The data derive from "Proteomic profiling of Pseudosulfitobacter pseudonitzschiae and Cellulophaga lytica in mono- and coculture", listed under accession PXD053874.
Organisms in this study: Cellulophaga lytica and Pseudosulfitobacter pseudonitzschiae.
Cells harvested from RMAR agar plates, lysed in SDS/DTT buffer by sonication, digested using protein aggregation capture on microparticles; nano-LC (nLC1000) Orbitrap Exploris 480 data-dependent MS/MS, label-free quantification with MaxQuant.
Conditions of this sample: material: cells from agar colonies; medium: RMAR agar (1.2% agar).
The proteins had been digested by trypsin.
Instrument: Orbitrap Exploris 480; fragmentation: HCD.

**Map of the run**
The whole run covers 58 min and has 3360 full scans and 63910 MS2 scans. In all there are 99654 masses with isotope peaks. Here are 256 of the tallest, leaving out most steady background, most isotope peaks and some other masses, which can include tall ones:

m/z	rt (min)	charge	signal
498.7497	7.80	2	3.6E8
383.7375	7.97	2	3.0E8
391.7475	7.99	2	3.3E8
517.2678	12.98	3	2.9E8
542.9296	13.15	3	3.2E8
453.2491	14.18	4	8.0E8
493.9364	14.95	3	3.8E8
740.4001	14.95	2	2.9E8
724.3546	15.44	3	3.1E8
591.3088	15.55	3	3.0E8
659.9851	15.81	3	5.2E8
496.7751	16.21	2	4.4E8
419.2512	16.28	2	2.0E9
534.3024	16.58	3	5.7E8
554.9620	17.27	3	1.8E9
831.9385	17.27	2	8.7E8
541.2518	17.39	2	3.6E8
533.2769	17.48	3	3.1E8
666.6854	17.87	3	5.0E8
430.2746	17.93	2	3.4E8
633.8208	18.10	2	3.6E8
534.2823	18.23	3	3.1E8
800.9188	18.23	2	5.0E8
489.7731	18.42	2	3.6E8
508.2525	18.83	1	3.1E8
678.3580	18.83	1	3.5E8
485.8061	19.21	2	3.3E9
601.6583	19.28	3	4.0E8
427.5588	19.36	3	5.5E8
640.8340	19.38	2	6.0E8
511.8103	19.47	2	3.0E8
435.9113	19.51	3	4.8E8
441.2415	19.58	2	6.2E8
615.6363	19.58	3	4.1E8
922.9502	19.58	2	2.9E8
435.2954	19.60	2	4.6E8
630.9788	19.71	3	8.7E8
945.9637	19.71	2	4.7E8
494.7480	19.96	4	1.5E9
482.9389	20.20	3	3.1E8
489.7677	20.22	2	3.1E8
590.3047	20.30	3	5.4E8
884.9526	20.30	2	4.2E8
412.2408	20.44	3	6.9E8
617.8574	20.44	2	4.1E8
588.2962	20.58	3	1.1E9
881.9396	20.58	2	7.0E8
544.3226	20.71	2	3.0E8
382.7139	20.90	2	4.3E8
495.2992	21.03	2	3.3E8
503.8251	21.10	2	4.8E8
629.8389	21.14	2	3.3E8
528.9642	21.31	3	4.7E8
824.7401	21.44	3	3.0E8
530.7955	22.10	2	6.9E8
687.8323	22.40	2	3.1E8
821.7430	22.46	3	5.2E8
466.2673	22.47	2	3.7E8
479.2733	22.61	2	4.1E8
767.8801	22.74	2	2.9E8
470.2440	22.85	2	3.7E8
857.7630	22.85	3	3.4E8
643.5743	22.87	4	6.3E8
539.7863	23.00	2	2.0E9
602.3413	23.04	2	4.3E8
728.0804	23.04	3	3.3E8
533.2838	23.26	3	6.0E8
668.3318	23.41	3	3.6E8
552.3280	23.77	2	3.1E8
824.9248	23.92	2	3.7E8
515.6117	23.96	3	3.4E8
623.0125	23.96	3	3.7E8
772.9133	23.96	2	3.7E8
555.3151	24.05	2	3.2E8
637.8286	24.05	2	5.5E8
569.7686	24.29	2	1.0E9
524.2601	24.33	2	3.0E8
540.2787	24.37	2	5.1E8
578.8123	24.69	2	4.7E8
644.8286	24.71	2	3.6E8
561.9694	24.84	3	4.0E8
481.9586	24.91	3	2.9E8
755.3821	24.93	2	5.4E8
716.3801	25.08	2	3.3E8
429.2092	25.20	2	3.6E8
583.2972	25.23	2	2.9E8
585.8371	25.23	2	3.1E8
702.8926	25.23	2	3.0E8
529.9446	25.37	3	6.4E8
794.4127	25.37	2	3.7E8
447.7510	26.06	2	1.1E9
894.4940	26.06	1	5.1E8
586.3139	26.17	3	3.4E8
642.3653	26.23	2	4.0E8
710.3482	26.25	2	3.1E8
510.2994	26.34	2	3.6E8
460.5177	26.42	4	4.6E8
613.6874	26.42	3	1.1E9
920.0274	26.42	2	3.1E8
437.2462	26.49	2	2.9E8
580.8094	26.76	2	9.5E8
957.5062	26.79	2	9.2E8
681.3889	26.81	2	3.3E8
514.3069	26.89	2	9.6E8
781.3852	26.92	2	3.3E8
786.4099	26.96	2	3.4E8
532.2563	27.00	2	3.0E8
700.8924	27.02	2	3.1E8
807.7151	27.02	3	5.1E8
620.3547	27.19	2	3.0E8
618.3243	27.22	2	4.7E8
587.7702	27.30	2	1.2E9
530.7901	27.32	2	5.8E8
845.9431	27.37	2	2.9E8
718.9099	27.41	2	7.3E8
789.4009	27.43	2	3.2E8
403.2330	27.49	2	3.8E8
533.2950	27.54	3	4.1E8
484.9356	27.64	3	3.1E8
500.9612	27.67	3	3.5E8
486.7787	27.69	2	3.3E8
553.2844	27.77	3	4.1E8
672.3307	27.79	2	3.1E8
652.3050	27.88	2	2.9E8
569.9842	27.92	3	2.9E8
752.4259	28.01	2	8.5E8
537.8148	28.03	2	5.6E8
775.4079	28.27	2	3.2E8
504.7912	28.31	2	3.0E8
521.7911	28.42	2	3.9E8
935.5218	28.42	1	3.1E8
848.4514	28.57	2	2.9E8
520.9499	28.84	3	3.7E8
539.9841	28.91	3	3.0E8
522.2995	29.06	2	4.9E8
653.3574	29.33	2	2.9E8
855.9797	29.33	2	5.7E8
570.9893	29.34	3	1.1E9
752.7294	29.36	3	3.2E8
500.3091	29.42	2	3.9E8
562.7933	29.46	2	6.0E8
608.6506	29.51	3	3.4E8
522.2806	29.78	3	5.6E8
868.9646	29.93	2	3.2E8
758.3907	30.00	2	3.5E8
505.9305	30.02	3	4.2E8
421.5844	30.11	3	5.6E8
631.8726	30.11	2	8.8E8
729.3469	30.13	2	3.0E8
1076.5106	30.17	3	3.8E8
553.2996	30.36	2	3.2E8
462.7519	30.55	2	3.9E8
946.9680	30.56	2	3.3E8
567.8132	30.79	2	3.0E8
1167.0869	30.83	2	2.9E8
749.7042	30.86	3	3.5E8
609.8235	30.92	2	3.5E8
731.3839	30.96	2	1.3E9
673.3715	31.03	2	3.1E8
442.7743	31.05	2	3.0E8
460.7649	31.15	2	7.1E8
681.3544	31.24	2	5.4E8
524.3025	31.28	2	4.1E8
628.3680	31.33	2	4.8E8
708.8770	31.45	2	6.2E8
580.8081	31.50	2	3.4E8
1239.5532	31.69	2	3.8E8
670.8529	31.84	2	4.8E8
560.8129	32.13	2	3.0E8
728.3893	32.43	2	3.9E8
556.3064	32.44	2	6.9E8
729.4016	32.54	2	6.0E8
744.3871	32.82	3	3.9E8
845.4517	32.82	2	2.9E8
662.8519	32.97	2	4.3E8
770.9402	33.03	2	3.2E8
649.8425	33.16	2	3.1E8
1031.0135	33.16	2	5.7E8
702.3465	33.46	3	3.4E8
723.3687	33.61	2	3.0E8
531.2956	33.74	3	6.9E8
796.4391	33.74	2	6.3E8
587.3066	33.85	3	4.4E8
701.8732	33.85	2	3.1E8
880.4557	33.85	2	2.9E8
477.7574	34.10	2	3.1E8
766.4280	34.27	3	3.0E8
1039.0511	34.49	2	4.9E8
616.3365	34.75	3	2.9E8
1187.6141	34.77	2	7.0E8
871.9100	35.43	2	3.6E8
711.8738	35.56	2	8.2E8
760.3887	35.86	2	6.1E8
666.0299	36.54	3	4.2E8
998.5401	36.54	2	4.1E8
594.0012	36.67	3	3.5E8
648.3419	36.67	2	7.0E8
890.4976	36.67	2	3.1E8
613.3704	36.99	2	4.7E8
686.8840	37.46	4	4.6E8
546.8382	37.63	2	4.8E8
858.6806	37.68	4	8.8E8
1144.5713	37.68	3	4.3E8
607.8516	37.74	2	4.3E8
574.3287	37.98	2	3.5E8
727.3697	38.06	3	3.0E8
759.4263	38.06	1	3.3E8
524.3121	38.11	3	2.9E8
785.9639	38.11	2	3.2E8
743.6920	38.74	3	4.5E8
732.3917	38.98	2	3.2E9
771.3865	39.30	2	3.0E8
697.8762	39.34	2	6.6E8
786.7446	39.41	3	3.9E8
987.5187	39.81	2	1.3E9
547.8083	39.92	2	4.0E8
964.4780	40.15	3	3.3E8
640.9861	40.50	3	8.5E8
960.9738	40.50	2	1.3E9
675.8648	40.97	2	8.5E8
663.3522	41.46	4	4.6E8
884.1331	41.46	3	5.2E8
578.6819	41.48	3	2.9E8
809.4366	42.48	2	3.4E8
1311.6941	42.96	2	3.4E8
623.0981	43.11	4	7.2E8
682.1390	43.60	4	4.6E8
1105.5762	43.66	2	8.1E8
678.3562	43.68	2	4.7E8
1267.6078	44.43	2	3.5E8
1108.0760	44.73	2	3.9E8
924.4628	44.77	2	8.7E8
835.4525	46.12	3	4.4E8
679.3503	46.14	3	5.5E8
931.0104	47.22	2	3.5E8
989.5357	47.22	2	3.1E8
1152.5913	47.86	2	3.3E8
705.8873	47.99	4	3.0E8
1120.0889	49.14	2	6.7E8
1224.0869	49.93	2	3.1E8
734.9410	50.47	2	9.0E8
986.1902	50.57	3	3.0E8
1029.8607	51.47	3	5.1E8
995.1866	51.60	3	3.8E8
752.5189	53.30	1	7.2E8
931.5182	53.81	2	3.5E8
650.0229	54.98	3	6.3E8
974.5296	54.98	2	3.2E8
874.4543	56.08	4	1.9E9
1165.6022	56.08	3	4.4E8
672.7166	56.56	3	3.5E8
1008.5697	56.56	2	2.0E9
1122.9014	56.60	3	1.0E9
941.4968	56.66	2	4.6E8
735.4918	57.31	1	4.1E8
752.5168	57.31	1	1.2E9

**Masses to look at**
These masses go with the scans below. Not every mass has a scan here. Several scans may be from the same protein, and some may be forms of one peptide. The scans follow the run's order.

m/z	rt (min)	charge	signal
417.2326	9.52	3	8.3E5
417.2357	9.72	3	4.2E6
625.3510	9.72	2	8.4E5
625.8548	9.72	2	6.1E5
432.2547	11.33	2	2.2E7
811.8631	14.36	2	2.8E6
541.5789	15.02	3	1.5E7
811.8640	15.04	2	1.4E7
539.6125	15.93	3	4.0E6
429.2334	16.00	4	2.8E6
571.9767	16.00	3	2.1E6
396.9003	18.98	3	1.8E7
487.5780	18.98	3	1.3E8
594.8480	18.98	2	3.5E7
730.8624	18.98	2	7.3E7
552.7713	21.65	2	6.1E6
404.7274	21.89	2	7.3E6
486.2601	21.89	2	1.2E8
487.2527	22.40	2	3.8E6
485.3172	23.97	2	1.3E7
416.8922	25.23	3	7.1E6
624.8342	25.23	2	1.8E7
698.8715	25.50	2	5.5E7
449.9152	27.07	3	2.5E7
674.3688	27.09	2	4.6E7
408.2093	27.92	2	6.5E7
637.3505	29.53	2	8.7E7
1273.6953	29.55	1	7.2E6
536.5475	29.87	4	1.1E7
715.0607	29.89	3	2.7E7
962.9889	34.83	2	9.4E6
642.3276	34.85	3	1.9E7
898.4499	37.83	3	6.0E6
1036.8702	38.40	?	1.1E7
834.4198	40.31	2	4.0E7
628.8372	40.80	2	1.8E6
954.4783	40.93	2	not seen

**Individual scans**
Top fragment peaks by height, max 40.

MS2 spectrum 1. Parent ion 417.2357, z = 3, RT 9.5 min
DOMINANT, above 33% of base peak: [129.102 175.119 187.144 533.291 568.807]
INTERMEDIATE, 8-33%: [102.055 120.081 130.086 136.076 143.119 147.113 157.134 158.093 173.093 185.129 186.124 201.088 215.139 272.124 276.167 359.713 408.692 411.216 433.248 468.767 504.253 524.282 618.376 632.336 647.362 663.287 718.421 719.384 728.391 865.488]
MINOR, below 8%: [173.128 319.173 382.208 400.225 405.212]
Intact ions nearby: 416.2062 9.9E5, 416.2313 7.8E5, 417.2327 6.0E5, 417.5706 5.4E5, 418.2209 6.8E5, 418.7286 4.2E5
Best match: LAEAFGKKETR
Probability correct: 99%
Source protein: Polyribonucleotide nucleotidyltransferase (pnp, F0RB86)
Peak identities:
568.807: y10++
533.291: y9++
175.119: y1+
718.421: y6+
468.767: y8++
157.134: a2+
524.282: y9-H2O++
433.248: y7++
276.167: y2+
201.088: AE internal
173.093: AE-CO internal
120.081: imm. F
272.124: AEA internal
865.488: y7+
185.129: b2+
158.093: y1-NH3+
359.713: y6++
186.124: GK internal
102.055: imm. E
405.212: y3+

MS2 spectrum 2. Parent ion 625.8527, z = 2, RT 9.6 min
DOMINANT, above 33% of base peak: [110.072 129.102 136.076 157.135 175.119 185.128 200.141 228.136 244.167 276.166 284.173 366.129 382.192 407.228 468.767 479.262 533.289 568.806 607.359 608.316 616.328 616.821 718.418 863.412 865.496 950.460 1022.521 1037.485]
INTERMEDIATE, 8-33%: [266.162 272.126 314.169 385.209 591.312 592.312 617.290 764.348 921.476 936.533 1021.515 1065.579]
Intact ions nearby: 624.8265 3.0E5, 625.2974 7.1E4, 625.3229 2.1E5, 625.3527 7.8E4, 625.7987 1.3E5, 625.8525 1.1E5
Best match: LAEAFGKKETR with an M+1 precursor
Probability correct: 99%
Source protein: Polyribonucleotide nucleotidyltransferase (pnp, F0RB86)
Peak identities:
533.289: y9++
718.418: y6+
479.262: b9-NH3++
865.496: y7+
568.806: y10++
468.767: y8++
185.128: b2+
276.166: y2+
175.119: y1+
157.135: a2+
1065.579: y9+
385.209: b4+
314.169: b3+
936.533: y8+
272.126: AEA internal

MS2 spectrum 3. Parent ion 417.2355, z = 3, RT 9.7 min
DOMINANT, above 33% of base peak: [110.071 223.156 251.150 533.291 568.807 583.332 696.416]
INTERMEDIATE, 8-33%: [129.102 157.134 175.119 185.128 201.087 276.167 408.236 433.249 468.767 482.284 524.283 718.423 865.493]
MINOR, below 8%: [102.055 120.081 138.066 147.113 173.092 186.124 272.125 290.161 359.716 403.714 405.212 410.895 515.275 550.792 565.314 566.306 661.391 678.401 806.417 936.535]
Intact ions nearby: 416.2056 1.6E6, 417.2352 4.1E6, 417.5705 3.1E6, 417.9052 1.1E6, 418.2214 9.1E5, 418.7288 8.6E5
The same precursor as scan 1 and at about the same time. The peaks in common include that scan's y3+, y6+, y6++, y7+, y7++, y8++, y9++ and y10++.
Best match: LAEAFGKKETR
Probability correct: 99%
Source protein: Polyribonucleotide nucleotidyltransferase (pnp, F0RB86)
Peak identities:
568.807: y10++
533.291: y9++
468.767: y8++
524.283: y9-H2O++
433.249: y7++
157.134: a2+
718.423: y6+
175.119: y1+
276.167: y2+
185.128: b2+
201.087: AE internal
865.493: y7+
173.092: AE-CO internal
359.716: y6++
120.081: imm. F
186.124: GK internal
272.125: AEA internal
936.535: y8+
405.212: y3+
102.055: imm. E

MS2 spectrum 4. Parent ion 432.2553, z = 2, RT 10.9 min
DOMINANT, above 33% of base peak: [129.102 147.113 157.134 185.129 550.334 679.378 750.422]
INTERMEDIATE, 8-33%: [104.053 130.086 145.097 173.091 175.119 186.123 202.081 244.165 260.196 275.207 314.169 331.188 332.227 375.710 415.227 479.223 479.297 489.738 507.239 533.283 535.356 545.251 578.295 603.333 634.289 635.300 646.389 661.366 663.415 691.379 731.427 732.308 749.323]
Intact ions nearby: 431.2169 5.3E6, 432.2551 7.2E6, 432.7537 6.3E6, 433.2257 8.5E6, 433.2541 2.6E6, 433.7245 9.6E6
Relative to scan 3, the neutral mass is about 386.19 Da lighter. The peaks in common include that scan's b2+. Moved by the same mass, divided by the ion's charge: scan 3's y6+ to 332.227 (y3+ here), y7+ to 479.297 (y4+ here), y8+ to 550.334 (y5+ here), y10++ to 375.710 (y7++ here).
Best match: LAEAFGKK
Probability correct: 99%
Source protein: Polyribonucleotide nucleotidyltransferase (pnp, F0RB86)
Peak identities:
679.378: y6+
750.422: y7+
129.102: y1-H2O+
157.134: a2+
185.129: b2+
147.113: y1+
550.334: y5+
661.366: y6-H2O+
479.297: y4+
130.086: y1-NH3+
375.710: y7++
332.227: y3+
331.188: y6-H2O++
186.123: GK internal
275.207: y2+
314.169: b3+

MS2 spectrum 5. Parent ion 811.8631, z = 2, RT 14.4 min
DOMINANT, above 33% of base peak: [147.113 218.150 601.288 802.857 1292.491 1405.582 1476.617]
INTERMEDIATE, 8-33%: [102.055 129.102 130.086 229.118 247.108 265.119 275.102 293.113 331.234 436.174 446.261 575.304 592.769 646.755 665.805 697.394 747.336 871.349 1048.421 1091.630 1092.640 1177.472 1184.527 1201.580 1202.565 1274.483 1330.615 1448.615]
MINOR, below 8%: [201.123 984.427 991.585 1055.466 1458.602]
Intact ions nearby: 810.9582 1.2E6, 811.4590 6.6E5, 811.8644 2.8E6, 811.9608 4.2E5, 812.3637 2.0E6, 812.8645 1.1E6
Best match: EYEPEREDEDLAK
Probability correct: 99%
Source protein: Polyribonucleotide nucleotidyltransferase (pnp, F0RB86)
Peak identities:
1292.491: b10+
802.857: p-H2O++
147.113: y1+
218.150: y2+
1476.617: b12+
601.288: y10++
1405.582: b11+
129.102: y1-H2O+
331.234: y3+
130.086: y1-NH3+
747.336: y12++
265.119: a2+
1048.421: b8+
1201.580: y10+
1274.483: b10-H2O+
575.304: y5+
293.113: b2+
1177.472: b9+
446.261: y4+
646.755: b10++
275.102: b2-H2O+
1448.615: a12+
102.055: a1+
665.805: y11++
229.118: DL internal
1330.615: y11+
1458.602: b12-H2O+
201.123: y2-NH3+

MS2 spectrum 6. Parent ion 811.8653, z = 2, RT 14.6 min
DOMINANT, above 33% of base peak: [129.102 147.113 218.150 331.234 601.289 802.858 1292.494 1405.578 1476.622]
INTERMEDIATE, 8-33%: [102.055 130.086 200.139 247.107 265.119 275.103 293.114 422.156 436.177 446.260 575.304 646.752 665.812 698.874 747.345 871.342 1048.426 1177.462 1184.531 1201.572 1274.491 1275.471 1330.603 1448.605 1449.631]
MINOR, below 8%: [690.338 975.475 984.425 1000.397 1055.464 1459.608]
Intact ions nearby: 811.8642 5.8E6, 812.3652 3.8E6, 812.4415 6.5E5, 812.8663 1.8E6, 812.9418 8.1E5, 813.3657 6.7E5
The same precursor as scan 5 and at about the same time. Recurring here: that scan's y3+, y4+, y5+, y10+, y10++, y11+, y11++ and y12++.
Best match: EYEPEREDEDLAK
Probability correct: 99%
Source protein: Polyribonucleotide nucleotidyltransferase (pnp, F0RB86)
Peak identities:
1292.494: b10+
802.858: p-H2O++
147.113: y1+
218.150: y2+
331.234: y3+
129.102: y1-H2O+
601.289: y10++
1476.622: b12+
1405.578: b11+
265.119: a2+
1201.572: y10+
130.086: y1-NH3+
1274.491: b10-H2O+
747.345: y12++
1048.426: b8+
293.114: b2+
575.304: y5+
446.260: y4+
1275.471: b10-NH3+
1177.462: b9+
275.103: b2-H2O+
102.055: a1+
665.812: y11++
646.752: b10++
200.139: y2-H2O+
422.156: b3+
1330.603: y11+
975.475: y8+
690.338: y6+

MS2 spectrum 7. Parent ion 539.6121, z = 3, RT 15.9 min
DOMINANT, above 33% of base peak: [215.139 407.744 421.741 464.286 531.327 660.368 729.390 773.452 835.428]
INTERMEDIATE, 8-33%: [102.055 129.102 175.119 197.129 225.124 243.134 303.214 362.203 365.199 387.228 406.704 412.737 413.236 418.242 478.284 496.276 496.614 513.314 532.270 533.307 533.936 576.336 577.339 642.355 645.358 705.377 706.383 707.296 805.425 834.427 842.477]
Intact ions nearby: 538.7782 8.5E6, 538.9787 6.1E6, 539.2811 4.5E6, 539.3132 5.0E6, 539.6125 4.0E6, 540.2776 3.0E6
Best match: REARPSDGEVLTMR
Probability correct: 60%
Source protein: Polyribonucleotide nucleotidyltransferase (pnp, F0RB86), if the peptide is right
Peak identities:
533.936: p-NH3+++
406.704: b7++
102.055: imm. E
175.119: y1+
805.425: y7+

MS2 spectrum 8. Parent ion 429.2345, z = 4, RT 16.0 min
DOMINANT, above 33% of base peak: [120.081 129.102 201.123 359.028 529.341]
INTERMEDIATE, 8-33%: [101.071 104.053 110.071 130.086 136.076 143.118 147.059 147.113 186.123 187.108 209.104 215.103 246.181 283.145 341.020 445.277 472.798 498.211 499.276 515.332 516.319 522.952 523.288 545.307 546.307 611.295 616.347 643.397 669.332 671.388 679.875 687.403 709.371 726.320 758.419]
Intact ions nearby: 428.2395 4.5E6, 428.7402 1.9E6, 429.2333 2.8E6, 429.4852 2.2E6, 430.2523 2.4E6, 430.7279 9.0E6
Best match: FAHEAIKVQC[+71.0371]AAQVK
Probability correct: 90%
Source protein: Polyribonucleotide nucleotidyltransferase (pnp, F0RB86)
Peak identities:
120.081: imm. F
129.102: y1-H2O+
445.277: y4+
147.113: y1+
523.288: y9++
522.952: y14+++
516.319: y5+
101.071: imm. Q
679.875: y12++
499.276: y13+++
110.071: imm. H
130.086: y1-NH3+
246.181: y2+
669.332: b6+

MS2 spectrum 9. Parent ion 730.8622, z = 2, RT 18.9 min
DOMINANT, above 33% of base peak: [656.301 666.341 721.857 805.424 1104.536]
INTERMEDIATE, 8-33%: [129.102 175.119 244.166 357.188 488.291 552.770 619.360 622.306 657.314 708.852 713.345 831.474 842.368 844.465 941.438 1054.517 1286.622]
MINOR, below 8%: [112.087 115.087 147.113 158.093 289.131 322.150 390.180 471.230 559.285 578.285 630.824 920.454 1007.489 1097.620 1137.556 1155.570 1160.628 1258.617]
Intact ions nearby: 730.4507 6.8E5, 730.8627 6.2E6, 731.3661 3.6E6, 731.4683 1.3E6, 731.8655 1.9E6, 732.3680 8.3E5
Best match: EARPSDGEVLTMR
Probability correct: 99%
Source protein: Polyribonucleotide nucleotidyltransferase (pnp, F0RB86)
Peak identities:
721.857: p-H2O++
666.341: y12++
1104.536: y10+
805.424: y7+
656.301: b6+
357.188: b3+
175.119: y1+
552.770: y10++
842.368: b8+
619.360: y5+
941.438: b9+
1054.517: b10+
622.306: y11-NH3++
1286.622: b12+
1155.570: b11+
390.180: y3-NH3+
289.131: y2-NH3+
1137.556: b11-H2O+
1258.617: a12+
630.824: y11++
112.087: imm. R-NH3
1007.489: y9+
578.285: b11++
158.093: y1-NH3+
920.454: y8+

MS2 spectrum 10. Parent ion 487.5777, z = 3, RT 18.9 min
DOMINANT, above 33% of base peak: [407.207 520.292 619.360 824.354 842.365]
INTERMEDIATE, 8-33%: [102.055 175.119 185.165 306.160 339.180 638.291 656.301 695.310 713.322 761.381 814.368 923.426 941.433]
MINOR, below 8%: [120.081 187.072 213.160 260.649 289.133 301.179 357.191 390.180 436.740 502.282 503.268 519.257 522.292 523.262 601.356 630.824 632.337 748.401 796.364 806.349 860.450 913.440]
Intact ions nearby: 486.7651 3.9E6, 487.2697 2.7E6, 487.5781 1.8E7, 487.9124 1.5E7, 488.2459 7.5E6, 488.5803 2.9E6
The same neutral mass as scan 9, at another charge and at about the same time. The peaks in common include scan 9's b3+, b6+, b8+, b9+, y1+, y5+ and y11++.
Best match: EARPSDGEVLTMR
Probability correct: 99%
Source protein: Polyribonucleotide nucleotidyltransferase (pnp, F0RB86)
Peak identities:
520.292: y4+
407.207: y3+
842.365: b8+
619.360: y5+
824.354: b8-H2O+
695.310: b7-H2O+
102.055: a1+
713.322: b7+
941.433: b9+
185.165: VL-CO internal
638.291: b6-H2O+
175.119: y1+
656.301: b6+
306.160: y2+
814.368: a8+
339.180: b3-H2O+
923.426: b9-H2O+
523.262: b5-H2O+
502.282: y4-H2O+
213.160: VL internal
187.072: GE internal
913.440: a9+
289.133: y2-NH3+
260.649: y4++
390.180: y3-NH3+
357.191: b3+
601.356: y5-H2O+
503.268: y4-NH3+
748.401: y6+
301.179: y5-H2O++
630.824: y11++

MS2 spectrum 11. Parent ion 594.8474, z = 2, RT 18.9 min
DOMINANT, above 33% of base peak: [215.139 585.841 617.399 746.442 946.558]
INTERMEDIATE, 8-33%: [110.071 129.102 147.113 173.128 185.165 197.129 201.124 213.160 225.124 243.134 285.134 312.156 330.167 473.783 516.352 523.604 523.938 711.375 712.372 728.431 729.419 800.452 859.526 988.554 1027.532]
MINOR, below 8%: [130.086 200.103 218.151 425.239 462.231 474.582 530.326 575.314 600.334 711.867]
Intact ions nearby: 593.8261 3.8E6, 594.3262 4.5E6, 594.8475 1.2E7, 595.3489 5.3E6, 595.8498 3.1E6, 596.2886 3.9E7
Best match: EISIETGKLAK
Probability correct: 99%
Source protein: Polyribonucleotide nucleotidyltransferase (pnp, F0RB86)
Peak identities:
946.558: y9+
215.139: a2+
746.442: y7+
585.841: p-H2O++
617.399: y6+
473.783: y9++
859.526: y8+
312.156: b3-H2O+
243.134: b2+
129.102: y1-H2O+
147.113: y1+
728.431: y7-H2O+
516.352: y5+
330.167: b3+
729.419: y7-NH3+
201.124: y2-NH3+
225.124: b2-H2O+
218.151: y2+
130.086: y1-NH3+
425.239: b4-H2O+
530.326: y10++
Further peaks fit a co-eluting peptide: VLFHEKPFAHINGSGK (3+, m/z 594.33): b2+ 213.160, y5+ 462.231, y6+ 575.314, y7+ 712.372, y10+ 1027.532

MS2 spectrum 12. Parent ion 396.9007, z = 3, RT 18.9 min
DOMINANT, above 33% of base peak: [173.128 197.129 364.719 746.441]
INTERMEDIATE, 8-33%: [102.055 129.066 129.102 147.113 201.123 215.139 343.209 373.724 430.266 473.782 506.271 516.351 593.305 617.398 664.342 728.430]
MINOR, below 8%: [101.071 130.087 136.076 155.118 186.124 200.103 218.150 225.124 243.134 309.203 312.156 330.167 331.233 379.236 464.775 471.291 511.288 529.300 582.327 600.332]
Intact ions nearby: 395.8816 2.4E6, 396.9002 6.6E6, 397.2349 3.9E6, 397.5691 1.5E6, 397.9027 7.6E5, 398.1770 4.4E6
Same neutral mass as scan 11, in a different charge state and at about the same time. The peaks in common include scan 11's b2+, b3+, y1+, y2+, y5+, y6+, y7+ and y9++.
Best match: EISIETGKLAK
Probability correct: 99%
Source protein: Polyribonucleotide nucleotidyltransferase (pnp, F0RB86)
Peak identities:
746.441: y7+
364.719: y7-H2O++
215.139: a2+
617.398: y6+
473.782: y9++
201.123: y2-NH3+
728.430: y7-H2O+
373.724: y7++
516.351: y5+
430.266: y8++
129.102: y1-H2O+
147.113: y1+
102.055: a1+
225.124: b2-H2O+
243.134: b2+
309.203: y6++
312.156: b3-H2O+
331.233: y3+
130.087: y1-NH3+
218.150: y2+
186.124: GK internal
464.775: y9-H2O++
330.167: b3+

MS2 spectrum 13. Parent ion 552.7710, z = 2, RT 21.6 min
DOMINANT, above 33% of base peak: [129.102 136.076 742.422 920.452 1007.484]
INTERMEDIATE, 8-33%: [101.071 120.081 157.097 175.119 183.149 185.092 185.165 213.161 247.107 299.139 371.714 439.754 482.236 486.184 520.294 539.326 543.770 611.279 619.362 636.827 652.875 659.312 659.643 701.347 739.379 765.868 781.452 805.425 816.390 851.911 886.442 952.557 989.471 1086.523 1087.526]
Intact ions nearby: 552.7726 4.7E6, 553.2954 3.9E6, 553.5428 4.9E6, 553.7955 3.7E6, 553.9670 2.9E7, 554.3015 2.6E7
Relative to scan 9, the neutral mass is about 356.18 Da lighter. Shared peaks include scan 9's y1+, y5+, y7+, y8+ and y9+. Shifted by that mass: scan 9's b8+ to 486.184 (b5+ here).
Best match: PSDGEVLTMR
Probability correct: 99%
Source protein: Polyribonucleotide nucleotidyltransferase (pnp, F0RB86)
Peak identities:
1007.484: y9+
920.452: y8+
805.425: y7+
619.362: y5+
157.097: a2+
520.294: y4+
185.092: b2+
175.119: y1+
543.770: p-H2O++
989.471: y9-H2O+
486.184: b5+

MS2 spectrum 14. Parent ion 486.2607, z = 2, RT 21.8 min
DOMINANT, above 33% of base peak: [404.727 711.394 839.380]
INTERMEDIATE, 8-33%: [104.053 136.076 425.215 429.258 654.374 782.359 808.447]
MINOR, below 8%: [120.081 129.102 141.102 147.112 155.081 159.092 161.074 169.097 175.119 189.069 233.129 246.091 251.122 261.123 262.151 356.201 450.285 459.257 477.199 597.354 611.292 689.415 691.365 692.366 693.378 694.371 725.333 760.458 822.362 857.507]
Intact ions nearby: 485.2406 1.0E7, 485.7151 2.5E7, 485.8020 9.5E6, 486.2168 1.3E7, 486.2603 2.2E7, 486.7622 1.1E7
Best match: YPGGFFKR
Probability correct: 99%
Source protein: Polyribonucleotide nucleotidyltransferase (pnp, F0RB86)
Peak identities:
404.727: y7++
711.394: y6+
136.076: imm. Y
808.447: y7+
654.374: y5+
233.129: a2+
175.119: y1+
356.201: y6++
261.123: b2+
450.285: y3+
120.081: imm. F
155.081: PG internal
597.354: y4+
694.371: y6-NH3+
Further peaks fit a co-eluting peptide: MGGNWYSR (2+, m/z 485.72): b2+ 189.069, b3+ 246.091, y2+ 262.151, y3+ 425.215, y4+ 611.292, y5+ 725.333, y6+ 782.359, y7+ 839.380

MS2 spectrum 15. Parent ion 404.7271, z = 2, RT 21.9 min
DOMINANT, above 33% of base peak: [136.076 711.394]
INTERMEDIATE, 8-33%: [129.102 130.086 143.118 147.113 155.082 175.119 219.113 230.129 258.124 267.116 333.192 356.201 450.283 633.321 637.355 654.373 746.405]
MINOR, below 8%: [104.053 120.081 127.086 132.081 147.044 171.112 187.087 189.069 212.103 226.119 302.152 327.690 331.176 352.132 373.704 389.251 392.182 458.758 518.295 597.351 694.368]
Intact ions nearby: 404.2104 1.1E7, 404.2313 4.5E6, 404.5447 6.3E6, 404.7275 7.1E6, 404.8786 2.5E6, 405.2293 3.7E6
Compared with scan 14, this peptide measures about 163.07 Da lighter. The two peak together, so the shorter may have broken off the longer in the ion source. Recurring here: scan 14's y1+, y3+, y4+, y5+, y6+ and y6++.
Best match: PGGFFKR
Probability correct: 99%
Source protein: Polyribonucleotide nucleotidyltransferase (pnp, F0RB86)
Peak identities:
711.394: y6+
654.373: y5+
175.119: y1+
155.082: b2+
356.201: y6++
450.283: y3+
694.368: y6-NH3+
127.086: a2+
597.351: y4+
212.103: b3+
327.690: y5++
120.081: imm. F

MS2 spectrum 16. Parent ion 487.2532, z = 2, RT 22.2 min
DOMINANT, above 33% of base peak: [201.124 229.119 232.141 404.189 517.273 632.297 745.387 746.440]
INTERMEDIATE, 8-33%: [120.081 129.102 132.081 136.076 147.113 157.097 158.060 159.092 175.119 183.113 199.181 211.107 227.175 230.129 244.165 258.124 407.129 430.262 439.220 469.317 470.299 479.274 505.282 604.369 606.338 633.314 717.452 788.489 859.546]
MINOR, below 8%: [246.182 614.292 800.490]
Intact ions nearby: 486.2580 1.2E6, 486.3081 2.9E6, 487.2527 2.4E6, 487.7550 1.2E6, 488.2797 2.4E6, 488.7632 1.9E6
Best match: EVIDLGDGR
Probability correct: 99%
Source protein: Polyribonucleotide nucleotidyltransferase (pnp, F0RB86)
Peak identities:
632.297: y6+
745.387: y7+
201.124: a2+
517.273: y5+
404.189: y4+
229.119: b2+
232.141: y2+
439.220: b4-H2O+
211.107: b2-H2O+
175.119: y1+
614.292: y6-H2O+

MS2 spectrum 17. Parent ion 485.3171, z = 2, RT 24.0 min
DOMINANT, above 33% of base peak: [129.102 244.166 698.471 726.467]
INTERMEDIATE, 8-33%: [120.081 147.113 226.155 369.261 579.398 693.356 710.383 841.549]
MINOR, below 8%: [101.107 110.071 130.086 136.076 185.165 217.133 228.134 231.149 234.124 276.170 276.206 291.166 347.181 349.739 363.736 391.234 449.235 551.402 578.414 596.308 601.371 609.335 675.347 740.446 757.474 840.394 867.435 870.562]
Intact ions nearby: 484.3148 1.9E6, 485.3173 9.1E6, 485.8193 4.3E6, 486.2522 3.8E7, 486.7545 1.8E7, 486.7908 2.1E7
Best match: VLRPLFPK
Probability correct: 99%
Source protein: Polyribonucleotide nucleotidyltransferase (pnp, F0RB86)
Peak identities:
726.467: b6+
244.166: y2+
698.471: a6+
129.102: y1-H2O+
579.398: b5+
120.081: imm. F
147.113: y1+
226.155: y2-H2O+
369.261: b3+
551.402: a5+
870.562: y7+
757.474: y6+
391.234: y3+
601.371: y5+
130.086: y1-NH3+
101.107: imm. K
185.165: a2+
363.736: b6++
740.446: y6-NH3+

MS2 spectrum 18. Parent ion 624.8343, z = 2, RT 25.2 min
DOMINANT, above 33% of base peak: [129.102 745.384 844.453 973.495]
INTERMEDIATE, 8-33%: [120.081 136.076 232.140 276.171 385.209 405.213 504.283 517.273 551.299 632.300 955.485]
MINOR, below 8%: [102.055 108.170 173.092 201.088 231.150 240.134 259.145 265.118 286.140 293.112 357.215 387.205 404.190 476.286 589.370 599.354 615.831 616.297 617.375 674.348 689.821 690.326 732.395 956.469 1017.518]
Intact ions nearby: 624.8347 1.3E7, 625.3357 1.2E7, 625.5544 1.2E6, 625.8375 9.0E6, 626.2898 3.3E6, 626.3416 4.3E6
Relative to scan 16, the neutral mass is about 275.16 Da heavier. Shared peaks include scan 16's y2+, y4+, y5+, y6+ and y7+. Moved by the same mass: scan 16's b2+ to 504.283 (b4+ here).
Best match: FKEVIDLGDGR
Probability correct: 99%
Source protein: Polyribonucleotide nucleotidyltransferase (pnp, F0RB86)
Peak identities:
973.495: y9+
745.384: y7+
844.453: y8+
632.300: y6+
517.273: y5+
276.171: b2+
405.213: b3+
232.140: y2+
551.299: y10++
120.081: imm. F
955.485: y9-H2O+
504.283: b4+
404.190: y4+
286.140: DLG internal
387.205: b3-H2O+
599.354: b5-H2O+
476.286: a4+
102.055: imm. E
357.215: KEV internal
615.831: p-H2O++
732.395: b6+
1017.518: b9+
956.469: y9-NH3+

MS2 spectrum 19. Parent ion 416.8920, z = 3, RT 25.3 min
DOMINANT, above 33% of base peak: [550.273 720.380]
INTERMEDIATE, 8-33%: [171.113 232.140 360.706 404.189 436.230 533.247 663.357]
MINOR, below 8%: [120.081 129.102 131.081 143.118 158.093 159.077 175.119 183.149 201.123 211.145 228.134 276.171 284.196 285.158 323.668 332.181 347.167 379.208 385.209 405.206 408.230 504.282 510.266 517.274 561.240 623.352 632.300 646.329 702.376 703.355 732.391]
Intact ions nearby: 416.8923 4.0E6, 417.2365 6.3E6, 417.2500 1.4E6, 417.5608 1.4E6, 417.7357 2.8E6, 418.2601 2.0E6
The same neutral mass as scan 18, at another charge and at about the same time. Shared peaks include scan 18's b2+, b4+, b6+, y2+, y4+, y5+ and y6+.
Best match: FKEVIDLGDGR
Probability correct: 99%
Source protein: Polyribonucleotide nucleotidyltransferase (pnp, F0RB86)
Peak identities:
404.189: y4+
232.140: y2+
632.300: y6+
517.274: y5+
504.282: b4+
732.391: b6+
175.119: y1+
120.081: imm. F
347.167: y3+
276.171: b2+
158.093: y1-NH3+

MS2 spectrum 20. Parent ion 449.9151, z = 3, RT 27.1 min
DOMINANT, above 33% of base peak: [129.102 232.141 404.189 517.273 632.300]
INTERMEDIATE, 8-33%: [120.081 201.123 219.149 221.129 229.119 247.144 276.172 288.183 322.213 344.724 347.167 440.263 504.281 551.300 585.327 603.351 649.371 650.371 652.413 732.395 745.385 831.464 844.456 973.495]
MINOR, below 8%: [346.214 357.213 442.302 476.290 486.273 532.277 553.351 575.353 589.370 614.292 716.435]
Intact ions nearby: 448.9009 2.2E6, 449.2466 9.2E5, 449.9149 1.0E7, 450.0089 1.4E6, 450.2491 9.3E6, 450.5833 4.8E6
Relative to scan 19, the neutral mass is about 99.07 Da heavier. Recurring here: scan 19's y2+, y3+, y4+, y5+ and y6+. Shifted by that mass: scan 19's b4+ to 603.351 (b5+ here), b6+ to 831.464 (b7+ here).
Best match: VFKEVIDLGDGR
Probability correct: 99%
Source protein: Polyribonucleotide nucleotidyltransferase (pnp, F0RB86)
Peak identities:
404.189: y4+
232.141: y2+
632.300: y6+
517.273: y5+
120.081: imm. F
603.351: b5+
219.149: a2+
504.281: b4+
831.464: b7+
973.495: y9+
201.123: EV-CO internal
247.144: b2+
347.167: y3+
745.385: y7+
844.456: y8+
276.172: FK internal
229.119: EV internal
551.300: y10++
357.213: KEV internal
486.273: b4-H2O+
614.292: y6-H2O+
476.290: a4+
575.353: a5+
716.435: b6+

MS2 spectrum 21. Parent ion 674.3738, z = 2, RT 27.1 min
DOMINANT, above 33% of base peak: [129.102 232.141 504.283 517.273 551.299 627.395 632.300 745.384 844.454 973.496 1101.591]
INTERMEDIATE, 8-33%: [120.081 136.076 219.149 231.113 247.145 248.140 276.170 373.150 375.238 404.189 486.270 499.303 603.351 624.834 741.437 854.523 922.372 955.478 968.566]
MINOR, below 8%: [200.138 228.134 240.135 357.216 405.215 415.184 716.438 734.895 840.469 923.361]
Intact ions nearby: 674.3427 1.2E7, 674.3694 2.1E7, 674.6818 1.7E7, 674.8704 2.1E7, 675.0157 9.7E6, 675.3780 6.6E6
Same neutral mass as scan 20, at another charge and at about the same time. Recurring here: that scan's y2+, y4+, y5+, y6+, y7+, y8+, y9+ and y10++.
Best match: VFKEVIDLGDGR
Probability correct: 90%
Source protein: Polyribonucleotide nucleotidyltransferase (pnp, F0RB86)
Peak identities:
973.496: y9+
844.454: y8+
745.384: y7+
551.299: y10++
632.300: y6+
517.273: y5+
232.141: y2+
1101.591: y10+
504.283: b4+
219.149: a2+
120.081: imm. F
624.834: y11++
276.170: FK internal
404.189: y4+
603.351: b5+
247.145: b2+
486.270: b4-H2O+
955.478: y9-H2O+
375.238: b3+
405.215: FKE internal
716.438: b6+
357.216: KEV internal
Further peaks fit a co-eluting peptide: QFNYSADNINLNPNIRK (3+, m/z 674.35): y5+ 627.395, y6+ 741.437, y7+ 854.523, y8+ 968.566

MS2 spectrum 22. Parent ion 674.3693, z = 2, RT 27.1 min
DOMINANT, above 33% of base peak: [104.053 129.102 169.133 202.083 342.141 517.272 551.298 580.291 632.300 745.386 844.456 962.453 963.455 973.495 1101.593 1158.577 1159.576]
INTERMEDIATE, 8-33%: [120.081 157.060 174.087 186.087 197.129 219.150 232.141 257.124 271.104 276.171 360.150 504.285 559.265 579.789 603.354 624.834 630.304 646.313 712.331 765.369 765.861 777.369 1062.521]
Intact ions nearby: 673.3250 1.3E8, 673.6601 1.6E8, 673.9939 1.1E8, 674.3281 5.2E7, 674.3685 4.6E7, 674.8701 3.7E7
The same neutral mass as scan 20, in a different charge state and at about the same time. Shared peaks include that scan's b5+, y2+, y5+, y6+, y7+, y8+, y9+ and y10++.
Best match: VFKEVIDLGDGR
Probability correct: 99%
Source protein: Polyribonucleotide nucleotidyltransferase (pnp, F0RB86)
Peak identities:
973.495: y9+
551.298: y10++
844.456: y8+
745.386: y7+
632.300: y6+
1101.593: y10+
517.272: y5+
504.285: b4+
232.141: y2+
219.150: a2+
120.081: imm. F
624.834: y11++
603.354: b5+
Further peaks fit a co-eluting peptide: NSSALQGAMPVGQFAGSHMK (3+, m/z 673.33): b2+ 202.083, b4+ 360.150, y5+ 559.265, y6+ 630.304, y7+ 777.369, y9+ 962.453, y11+ 1158.577

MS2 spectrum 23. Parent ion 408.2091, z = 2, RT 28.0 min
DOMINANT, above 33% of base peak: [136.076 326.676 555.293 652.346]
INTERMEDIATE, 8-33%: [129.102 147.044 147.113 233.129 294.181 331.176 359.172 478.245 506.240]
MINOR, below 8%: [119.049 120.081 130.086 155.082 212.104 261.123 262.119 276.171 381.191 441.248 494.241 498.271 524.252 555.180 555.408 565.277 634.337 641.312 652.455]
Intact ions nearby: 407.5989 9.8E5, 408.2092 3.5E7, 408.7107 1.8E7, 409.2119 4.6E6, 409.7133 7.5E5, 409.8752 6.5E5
Against scan 14, this peptide measures about 156.10 Da lighter. The peaks in common include scan 14's b2+. Shifted by that mass: that scan's y3+ to 294.181 (y2+ here), y4+ to 441.248 (y3+ here), y5+ to 498.271 (y4+ here), y6+ to 555.293 (y5+ here), y7+ to 652.346 (y6+ here).
Best match: YPGGFFK
Probability correct: 99%
Source protein: Polyribonucleotide nucleotidyltransferase (pnp, F0RB86)
Peak identities:
136.076: imm. Y
326.676: y6++
652.346: y6+
555.293: y5+
359.172: PGGF internal
294.181: y2+
506.240: PGGFF internal
147.113: y1+
129.102: y1-H2O+
233.129: a2+
498.271: y4+
120.081: imm. F
262.119: GGF internal
130.086: y1-NH3+
212.104: PGG internal
441.248: y3+
261.123: b2+
155.082: PG internal
276.171: y2-H2O+

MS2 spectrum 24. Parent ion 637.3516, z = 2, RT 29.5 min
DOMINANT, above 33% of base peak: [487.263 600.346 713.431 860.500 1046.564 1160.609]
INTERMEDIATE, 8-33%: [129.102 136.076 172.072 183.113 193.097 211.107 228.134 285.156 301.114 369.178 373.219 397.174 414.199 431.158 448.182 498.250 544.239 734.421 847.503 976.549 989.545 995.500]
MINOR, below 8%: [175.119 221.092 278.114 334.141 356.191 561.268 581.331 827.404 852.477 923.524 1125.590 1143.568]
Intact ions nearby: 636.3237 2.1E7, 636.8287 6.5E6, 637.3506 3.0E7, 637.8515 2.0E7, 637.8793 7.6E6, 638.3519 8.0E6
Best match: INGEFIINPTR
Probability correct: 99%
Source protein: Polyribonucleotide nucleotidyltransferase (pnp, F0RB86)
Peak identities:
860.500: y7+
1046.564: y9+
600.346: y5+
713.431: y6+
487.263: y4+
1160.609: y10+
373.219: y3+
228.134: b2+
989.545: y8+
301.114: NGE internal
285.156: b3+
544.239: b5-NH3+
211.107: b2-NH3+
397.174: b4-NH3+
448.182: NGEF internal
172.072: NG internal
414.199: b4+
175.119: y1+
334.141: GEF internal
561.268: b5+
356.191: y3-NH3+

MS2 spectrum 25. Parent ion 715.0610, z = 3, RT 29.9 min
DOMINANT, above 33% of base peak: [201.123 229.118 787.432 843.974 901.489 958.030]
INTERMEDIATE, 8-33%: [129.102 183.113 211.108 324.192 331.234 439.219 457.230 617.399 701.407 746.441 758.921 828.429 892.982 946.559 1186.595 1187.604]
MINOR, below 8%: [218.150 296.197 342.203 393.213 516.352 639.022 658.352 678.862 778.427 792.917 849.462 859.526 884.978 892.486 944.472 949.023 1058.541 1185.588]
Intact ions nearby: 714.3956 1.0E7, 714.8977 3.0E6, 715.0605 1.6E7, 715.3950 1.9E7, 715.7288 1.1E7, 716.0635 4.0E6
Against scan 12, this peptide measures about 954.48 Da heavier. The peaks in common include that scan's y2+, y3+, y5+, y6+ and y7+.
Best match: EVIDLGDGREISIETGKLAK
Probability correct: 99%
Source protein: Polyribonucleotide nucleotidyltransferase (pnp, F0RB86)
Peak identities:
901.489: y17++
787.432: y15++
201.123: a2+
958.030: y18++
229.118: b2+
843.974: y16++
701.407: y13++
439.219: b4-H2O+
129.102: y1-H2O+
746.441: y7+
617.399: y6+
946.559: y9+
457.230: b4+
211.108: b2-H2O+
758.921: y14++
324.192: b3-H2O+
892.982: y17-NH3++
331.234: y3+
892.486: y17-H2O++
778.427: y15-H2O++
516.352: y5+
949.023: y18-H2O++
342.203: b3+
859.526: y8+
639.022: y18+++
218.150: y2+

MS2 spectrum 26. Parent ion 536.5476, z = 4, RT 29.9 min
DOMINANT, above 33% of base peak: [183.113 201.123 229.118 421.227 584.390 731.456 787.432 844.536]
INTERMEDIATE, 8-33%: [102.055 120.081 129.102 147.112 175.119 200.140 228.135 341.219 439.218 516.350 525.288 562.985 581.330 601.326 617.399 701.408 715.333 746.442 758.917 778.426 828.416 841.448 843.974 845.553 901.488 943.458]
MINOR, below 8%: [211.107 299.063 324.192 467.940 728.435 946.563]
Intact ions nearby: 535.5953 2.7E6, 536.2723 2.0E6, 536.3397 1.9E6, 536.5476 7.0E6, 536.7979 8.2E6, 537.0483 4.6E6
The same neutral mass as scan 25, in a different charge state and at about the same time. Recurring here: scan 25's y6+, y7+, y9+, y13++, y14++, y15++, y16++ and y17++.
Best match: EVIDLGDGREISIETGKLAK
Probability correct: 99%
Source protein: Polyribonucleotide nucleotidyltransferase (pnp, F0RB86)
Peak identities:
201.123: a2+
787.432: y15++
229.118: b2+
746.442: y7+
901.488: y17++
200.140: y2-H2O+
843.974: y16++
617.399: y6+
701.408: y13++
525.288: y15+++
562.985: y16+++
601.326: y17+++
129.102: y1-H2O+
516.350: y5+
439.218: b4-H2O+
102.055: a1+
778.426: y15-H2O++
758.917: y14++
147.112: y1+
946.563: y9+
467.940: y13+++
728.435: y7-H2O+
324.192: b3-H2O+
211.107: b2-H2O+

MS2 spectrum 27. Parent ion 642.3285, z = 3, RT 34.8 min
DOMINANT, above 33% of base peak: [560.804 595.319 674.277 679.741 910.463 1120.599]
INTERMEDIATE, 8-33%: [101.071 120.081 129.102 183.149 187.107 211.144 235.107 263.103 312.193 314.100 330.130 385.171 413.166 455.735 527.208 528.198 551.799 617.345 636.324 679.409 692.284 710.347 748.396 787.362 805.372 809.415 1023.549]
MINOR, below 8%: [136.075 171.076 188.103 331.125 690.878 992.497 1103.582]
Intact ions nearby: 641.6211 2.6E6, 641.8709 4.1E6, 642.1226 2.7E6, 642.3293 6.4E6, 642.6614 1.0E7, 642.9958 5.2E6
Best match: QSDVDFLPLTVDYREK
Probability correct: 99%
Source protein: Polyribonucleotide nucleotidyltransferase (pnp, F0RB86)
Peak identities:
1120.599: y9+
560.804: y9++
910.463: y7+
674.277: b6-H2O+
595.319: y4+
787.362: b7-H2O+
710.347: y5+
809.415: y6+
263.103: DF internal
183.149: LP-CO internal
1023.549: y8+
551.799: y9-H2O++
527.208: b5-H2O+
617.345: y10++
748.396: y12++
528.198: b5-NH3+
211.144: LP internal
129.102: y1-H2O+
120.081: imm. F
101.071: a1+
235.107: DF-CO internal
413.166: b4-NH3+
692.284: b6+
455.735: y7++
636.324: p-H2O+++
805.372: b7+
330.130: DVD internal
312.193: PLT internal
314.100: b3-NH3+
1103.582: y9-NH3+
136.075: imm. Y
690.878: y11++
188.103: a2+
331.125: b3+

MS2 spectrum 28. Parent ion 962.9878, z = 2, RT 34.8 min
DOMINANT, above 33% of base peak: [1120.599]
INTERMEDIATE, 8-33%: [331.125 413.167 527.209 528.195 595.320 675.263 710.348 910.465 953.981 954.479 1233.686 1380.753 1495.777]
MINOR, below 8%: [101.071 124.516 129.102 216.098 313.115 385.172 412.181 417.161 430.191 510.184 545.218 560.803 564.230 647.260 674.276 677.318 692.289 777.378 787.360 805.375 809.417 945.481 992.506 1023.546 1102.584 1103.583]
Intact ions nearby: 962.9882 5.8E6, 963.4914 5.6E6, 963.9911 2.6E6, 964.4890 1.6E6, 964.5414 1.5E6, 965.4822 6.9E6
Same neutral mass as scan 27, in a different charge state and at about the same time. Shared peaks include scan 27's b7+, y4+, y5+, y6+, y7+, y8+, y9+ and y9++.
Best match: QSDVDFLPLTVDYREK
Probability correct: 99%
Source protein: Polyribonucleotide nucleotidyltransferase (pnp, F0RB86)
Peak identities:
1120.599: y9+
954.479: p-NH3++
528.195: b5-NH3+
595.320: y4+
1233.686: y10+
953.981: p-H2O++
1380.753: y11+
413.167: b4-NH3+
527.209: b5-H2O+
1495.777: y12+
331.125: b3+
675.263: b6-NH3+
710.348: y5+
910.465: y7+
692.289: b6+
545.218: b5+
805.375: b7+
787.360: b7-H2O+
674.276: b6-H2O+
216.098: b2+
809.417: y6+
1103.583: y9-NH3+
430.191: b4+
560.803: y9++
313.115: b3-H2O+
1102.584: y9-H2O+
129.102: y1-H2O+
1023.546: y8+
412.181: b4-H2O+
101.071: a1+
417.161: SDVD internal
777.378: a7+

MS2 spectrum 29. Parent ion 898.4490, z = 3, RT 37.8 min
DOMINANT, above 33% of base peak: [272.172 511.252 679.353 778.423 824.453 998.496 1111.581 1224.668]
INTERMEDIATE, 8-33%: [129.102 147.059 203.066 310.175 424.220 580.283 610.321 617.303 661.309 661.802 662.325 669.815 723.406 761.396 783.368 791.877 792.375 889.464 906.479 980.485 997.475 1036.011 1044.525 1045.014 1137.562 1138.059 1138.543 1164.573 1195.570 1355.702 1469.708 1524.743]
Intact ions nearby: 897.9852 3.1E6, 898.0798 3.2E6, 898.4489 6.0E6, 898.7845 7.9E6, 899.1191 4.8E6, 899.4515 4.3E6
Best match: QAHGSVVVQSGNC[+71.0371]MLLC[+71.0371]TLVSNYK
Probability correct: 90%
Source protein: Polyribonucleotide nucleotidyltransferase (pnp, F0RB86)
Peak identities:
998.496: y8+
511.252: y4+
1111.581: y9+
679.353: b7+
778.423: b8+
824.453: y7+
1224.668: y10+
610.321: y5+
669.815: b13++
980.485: y8-H2O+
906.479: b9+
661.309: b13-NH3++
129.102: y1-H2O+
723.406: y6+
1355.702: y11+
424.220: y3+
662.325: b7-NH3+
580.283: b6+
1164.573: b12+
761.396: b8-NH3+
792.375: b15++ isotope
310.175: y2+
783.368: b15-NH3++
791.877: b15++

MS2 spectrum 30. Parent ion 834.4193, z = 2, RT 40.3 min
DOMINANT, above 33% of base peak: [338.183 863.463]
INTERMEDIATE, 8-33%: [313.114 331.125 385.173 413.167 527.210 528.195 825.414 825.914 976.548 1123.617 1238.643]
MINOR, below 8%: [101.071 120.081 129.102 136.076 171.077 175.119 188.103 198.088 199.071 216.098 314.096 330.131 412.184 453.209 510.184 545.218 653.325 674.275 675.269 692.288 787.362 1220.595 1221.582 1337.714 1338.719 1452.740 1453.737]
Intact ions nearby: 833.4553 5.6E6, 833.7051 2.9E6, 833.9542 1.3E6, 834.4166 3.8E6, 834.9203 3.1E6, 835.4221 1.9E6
Relative to scan 28, this peptide measures about 257.14 Da lighter. The peaks in common include that scan's b2+, b3+, b5+ and b6+. Moved by the same mass: that scan's y4+ to 338.183 (y2+ here), y5+ to 453.209 (y3+ here), y7+ to 653.325 (y5+ here), y9+ to 863.463 (y7+ here), y10+ to 976.548 (y8+ here).
Best match: QSDVDFLPLTVDYR
Probability correct: 99%
Source protein: Polyribonucleotide nucleotidyltransferase (pnp, F0RB86)
Peak identities:
863.463: y7+
338.183: y2+
528.195: b5-NH3+
1238.643: y10+
976.548: y8+
1123.617: y9+
825.914: p-H2O++ isotope
413.167: b4-NH3+
527.210: b5-H2O+
331.125: b3+
825.414: p-H2O++
313.114: b3-H2O+
216.098: b2+
675.269: b6-NH3+
1453.737: y12+ isotope
101.071: a1+
653.325: y5+
787.362: b7-H2O+
120.081: imm. F
1338.719: y11+ isotope
412.184: b4-H2O+
1452.740: y12+
674.275: b6-H2O+
453.209: y3+
198.088: b2-H2O+
1337.714: y11+
136.076: imm. Y
314.096: b3-NH3+
188.103: a2+
175.119: y1+
545.218: b5+
692.288: b6+
199.071: b2-NH3+
330.131: DVD internal

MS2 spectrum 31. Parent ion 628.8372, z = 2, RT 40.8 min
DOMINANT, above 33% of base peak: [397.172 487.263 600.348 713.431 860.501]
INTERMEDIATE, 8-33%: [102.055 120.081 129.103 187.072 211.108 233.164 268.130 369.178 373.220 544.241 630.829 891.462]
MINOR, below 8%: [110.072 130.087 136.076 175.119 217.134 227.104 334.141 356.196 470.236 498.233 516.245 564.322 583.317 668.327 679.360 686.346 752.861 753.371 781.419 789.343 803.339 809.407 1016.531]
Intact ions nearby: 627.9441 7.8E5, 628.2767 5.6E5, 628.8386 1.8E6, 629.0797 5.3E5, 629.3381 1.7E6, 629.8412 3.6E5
Against scan 24, this peptide measures about 17.03 Da lighter. Recurring here: scan 24's y1+, y3+, y4+, y5+, y6+ and y7+. Moved by the same mass: that scan's b2+ to 211.108, b3+ to 268.130, b4+ to 397.172, b5+ to 544.241.
Best match: IN(-nh3)GEFIINPTR
Probability correct: 75%
Source protein: Polyribonucleotide nucleotidyltransferase (pnp, F0RB86), if the peptide is right
Peak identities:
600.348: y5+
397.172: b4+
713.431: y6+
487.263: y4+
860.501: y7+
544.241: b5+
373.220: y3+
268.130: b3+
102.055: imm. E
120.081: imm. F
211.108: b2+
187.072: GE internal
369.178: a4+
516.245: a5+
175.119: y1+
356.196: y3-NH3+
470.236: y4-NH3+
334.141: GEF internal
583.317: y5-NH3+

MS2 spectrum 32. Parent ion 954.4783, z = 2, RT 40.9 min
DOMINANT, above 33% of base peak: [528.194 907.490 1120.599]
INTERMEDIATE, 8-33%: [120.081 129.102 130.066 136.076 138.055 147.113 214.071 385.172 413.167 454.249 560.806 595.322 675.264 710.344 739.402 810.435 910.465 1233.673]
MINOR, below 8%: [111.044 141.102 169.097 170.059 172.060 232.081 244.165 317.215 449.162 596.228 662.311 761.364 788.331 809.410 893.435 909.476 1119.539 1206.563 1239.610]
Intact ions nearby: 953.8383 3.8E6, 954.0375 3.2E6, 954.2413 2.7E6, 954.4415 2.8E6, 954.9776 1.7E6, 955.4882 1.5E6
Against scan 28, this peptide measures about 17.02 Da lighter. Shared peaks include scan 28's y4+, y5+, y6+, y7+, y9+, y9++ and y10+. Shifted by that mass: scan 28's b4+ to 413.167, b5+ to 528.194, b6+ to 675.264.
Best match: (pyro)-QSDVDFLPLTVDYREK
Probability correct: 99%
Source protein: Polyribonucleotide nucleotidyltransferase (pnp, F0RB86)
Peak identities:
1120.599: y9+
528.194: b5+
413.167: b4+
129.102: y1-H2O+
385.172: a4+
675.264: b6+
739.402: y12-H2O++
595.322: y4+
136.076: imm. Y
120.081: imm. F
910.465: y7+
560.806: y9++
1233.673: y10+
710.344: y5+
147.113: y1+
809.410: y6+
893.435: y7-NH3+
788.331: b7+

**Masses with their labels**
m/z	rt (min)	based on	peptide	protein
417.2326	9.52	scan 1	LAEAFGKKETR	pnp
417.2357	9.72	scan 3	LAEAFGKKETR	pnp
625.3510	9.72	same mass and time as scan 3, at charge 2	LAEAFGKKETR	pnp
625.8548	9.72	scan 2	LAEAFGKKETR with an M+1 precursor	pnp
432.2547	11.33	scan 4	LAEAFGKK	pnp
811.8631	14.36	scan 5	EYEPEREDEDLAK	pnp
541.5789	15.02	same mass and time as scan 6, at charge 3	EYEPEREDEDLAK	pnp
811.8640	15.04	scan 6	EYEPEREDEDLAK	pnp
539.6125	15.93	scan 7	REARPSDGEVLTMR (uncertain)	pnp, if the peptide is right
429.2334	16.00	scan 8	FAHEAIKVQC[+71.0371]AAQVK	pnp
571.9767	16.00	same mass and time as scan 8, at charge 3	FAHEAIKVQC[+71.0371]AAQVK	pnp
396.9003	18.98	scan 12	EISIETGKLAK	pnp
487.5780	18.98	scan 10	EARPSDGEVLTMR	pnp
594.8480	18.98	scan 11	EISIETGKLAK	pnp
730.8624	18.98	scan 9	EARPSDGEVLTMR	pnp
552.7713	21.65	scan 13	PSDGEVLTMR	pnp
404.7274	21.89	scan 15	PGGFFKR	pnp
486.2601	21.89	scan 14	YPGGFFKR	pnp
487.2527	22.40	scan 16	EVIDLGDGR	pnp
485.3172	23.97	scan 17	VLRPLFPK	pnp
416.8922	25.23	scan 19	FKEVIDLGDGR	pnp
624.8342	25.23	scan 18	FKEVIDLGDGR	pnp
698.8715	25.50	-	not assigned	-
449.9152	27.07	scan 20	VFKEVIDLGDGR	pnp
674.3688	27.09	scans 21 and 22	VFKEVIDLGDGR	pnp
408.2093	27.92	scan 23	YPGGFFK	pnp
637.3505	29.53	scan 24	INGEFIINPTR	pnp
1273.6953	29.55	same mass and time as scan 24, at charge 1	INGEFIINPTR	pnp
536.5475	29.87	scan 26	EVIDLGDGREISIETGKLAK	pnp
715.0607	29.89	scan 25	EVIDLGDGREISIETGKLAK	pnp
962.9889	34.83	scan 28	QSDVDFLPLTVDYREK	pnp
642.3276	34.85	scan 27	QSDVDFLPLTVDYREK	pnp
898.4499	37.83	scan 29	QAHGSVVVQSGNC[+71.0371]MLLC[+71.0371]TLVSNYK	pnp
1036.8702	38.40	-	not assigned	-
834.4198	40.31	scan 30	QSDVDFLPLTVDYR	pnp
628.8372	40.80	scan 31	IN(-nh3)GEFIINPTR (uncertain)	pnp, if the peptide is right
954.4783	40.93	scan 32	(pyro)-QSDVDFLPLTVDYREK	pnp

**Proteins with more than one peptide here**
- Scans 1, 2, 3, 4, 5, 6, 8, 9, 10, 11, 12, 13, 14, 15, 16, 17, 18, 19, 20, 21, 22, 23, 24, 25, 26, 27, 28, 29, 30 and 32: 19 peptides of Polyribonucleotide nucleotidyltransferase (pnp, F0RB86). These scans cover residues 5-67, 74-94, 99-106, 158-168 and 208-246 of its 747 residues. Scans 7 and 31 may belong here too.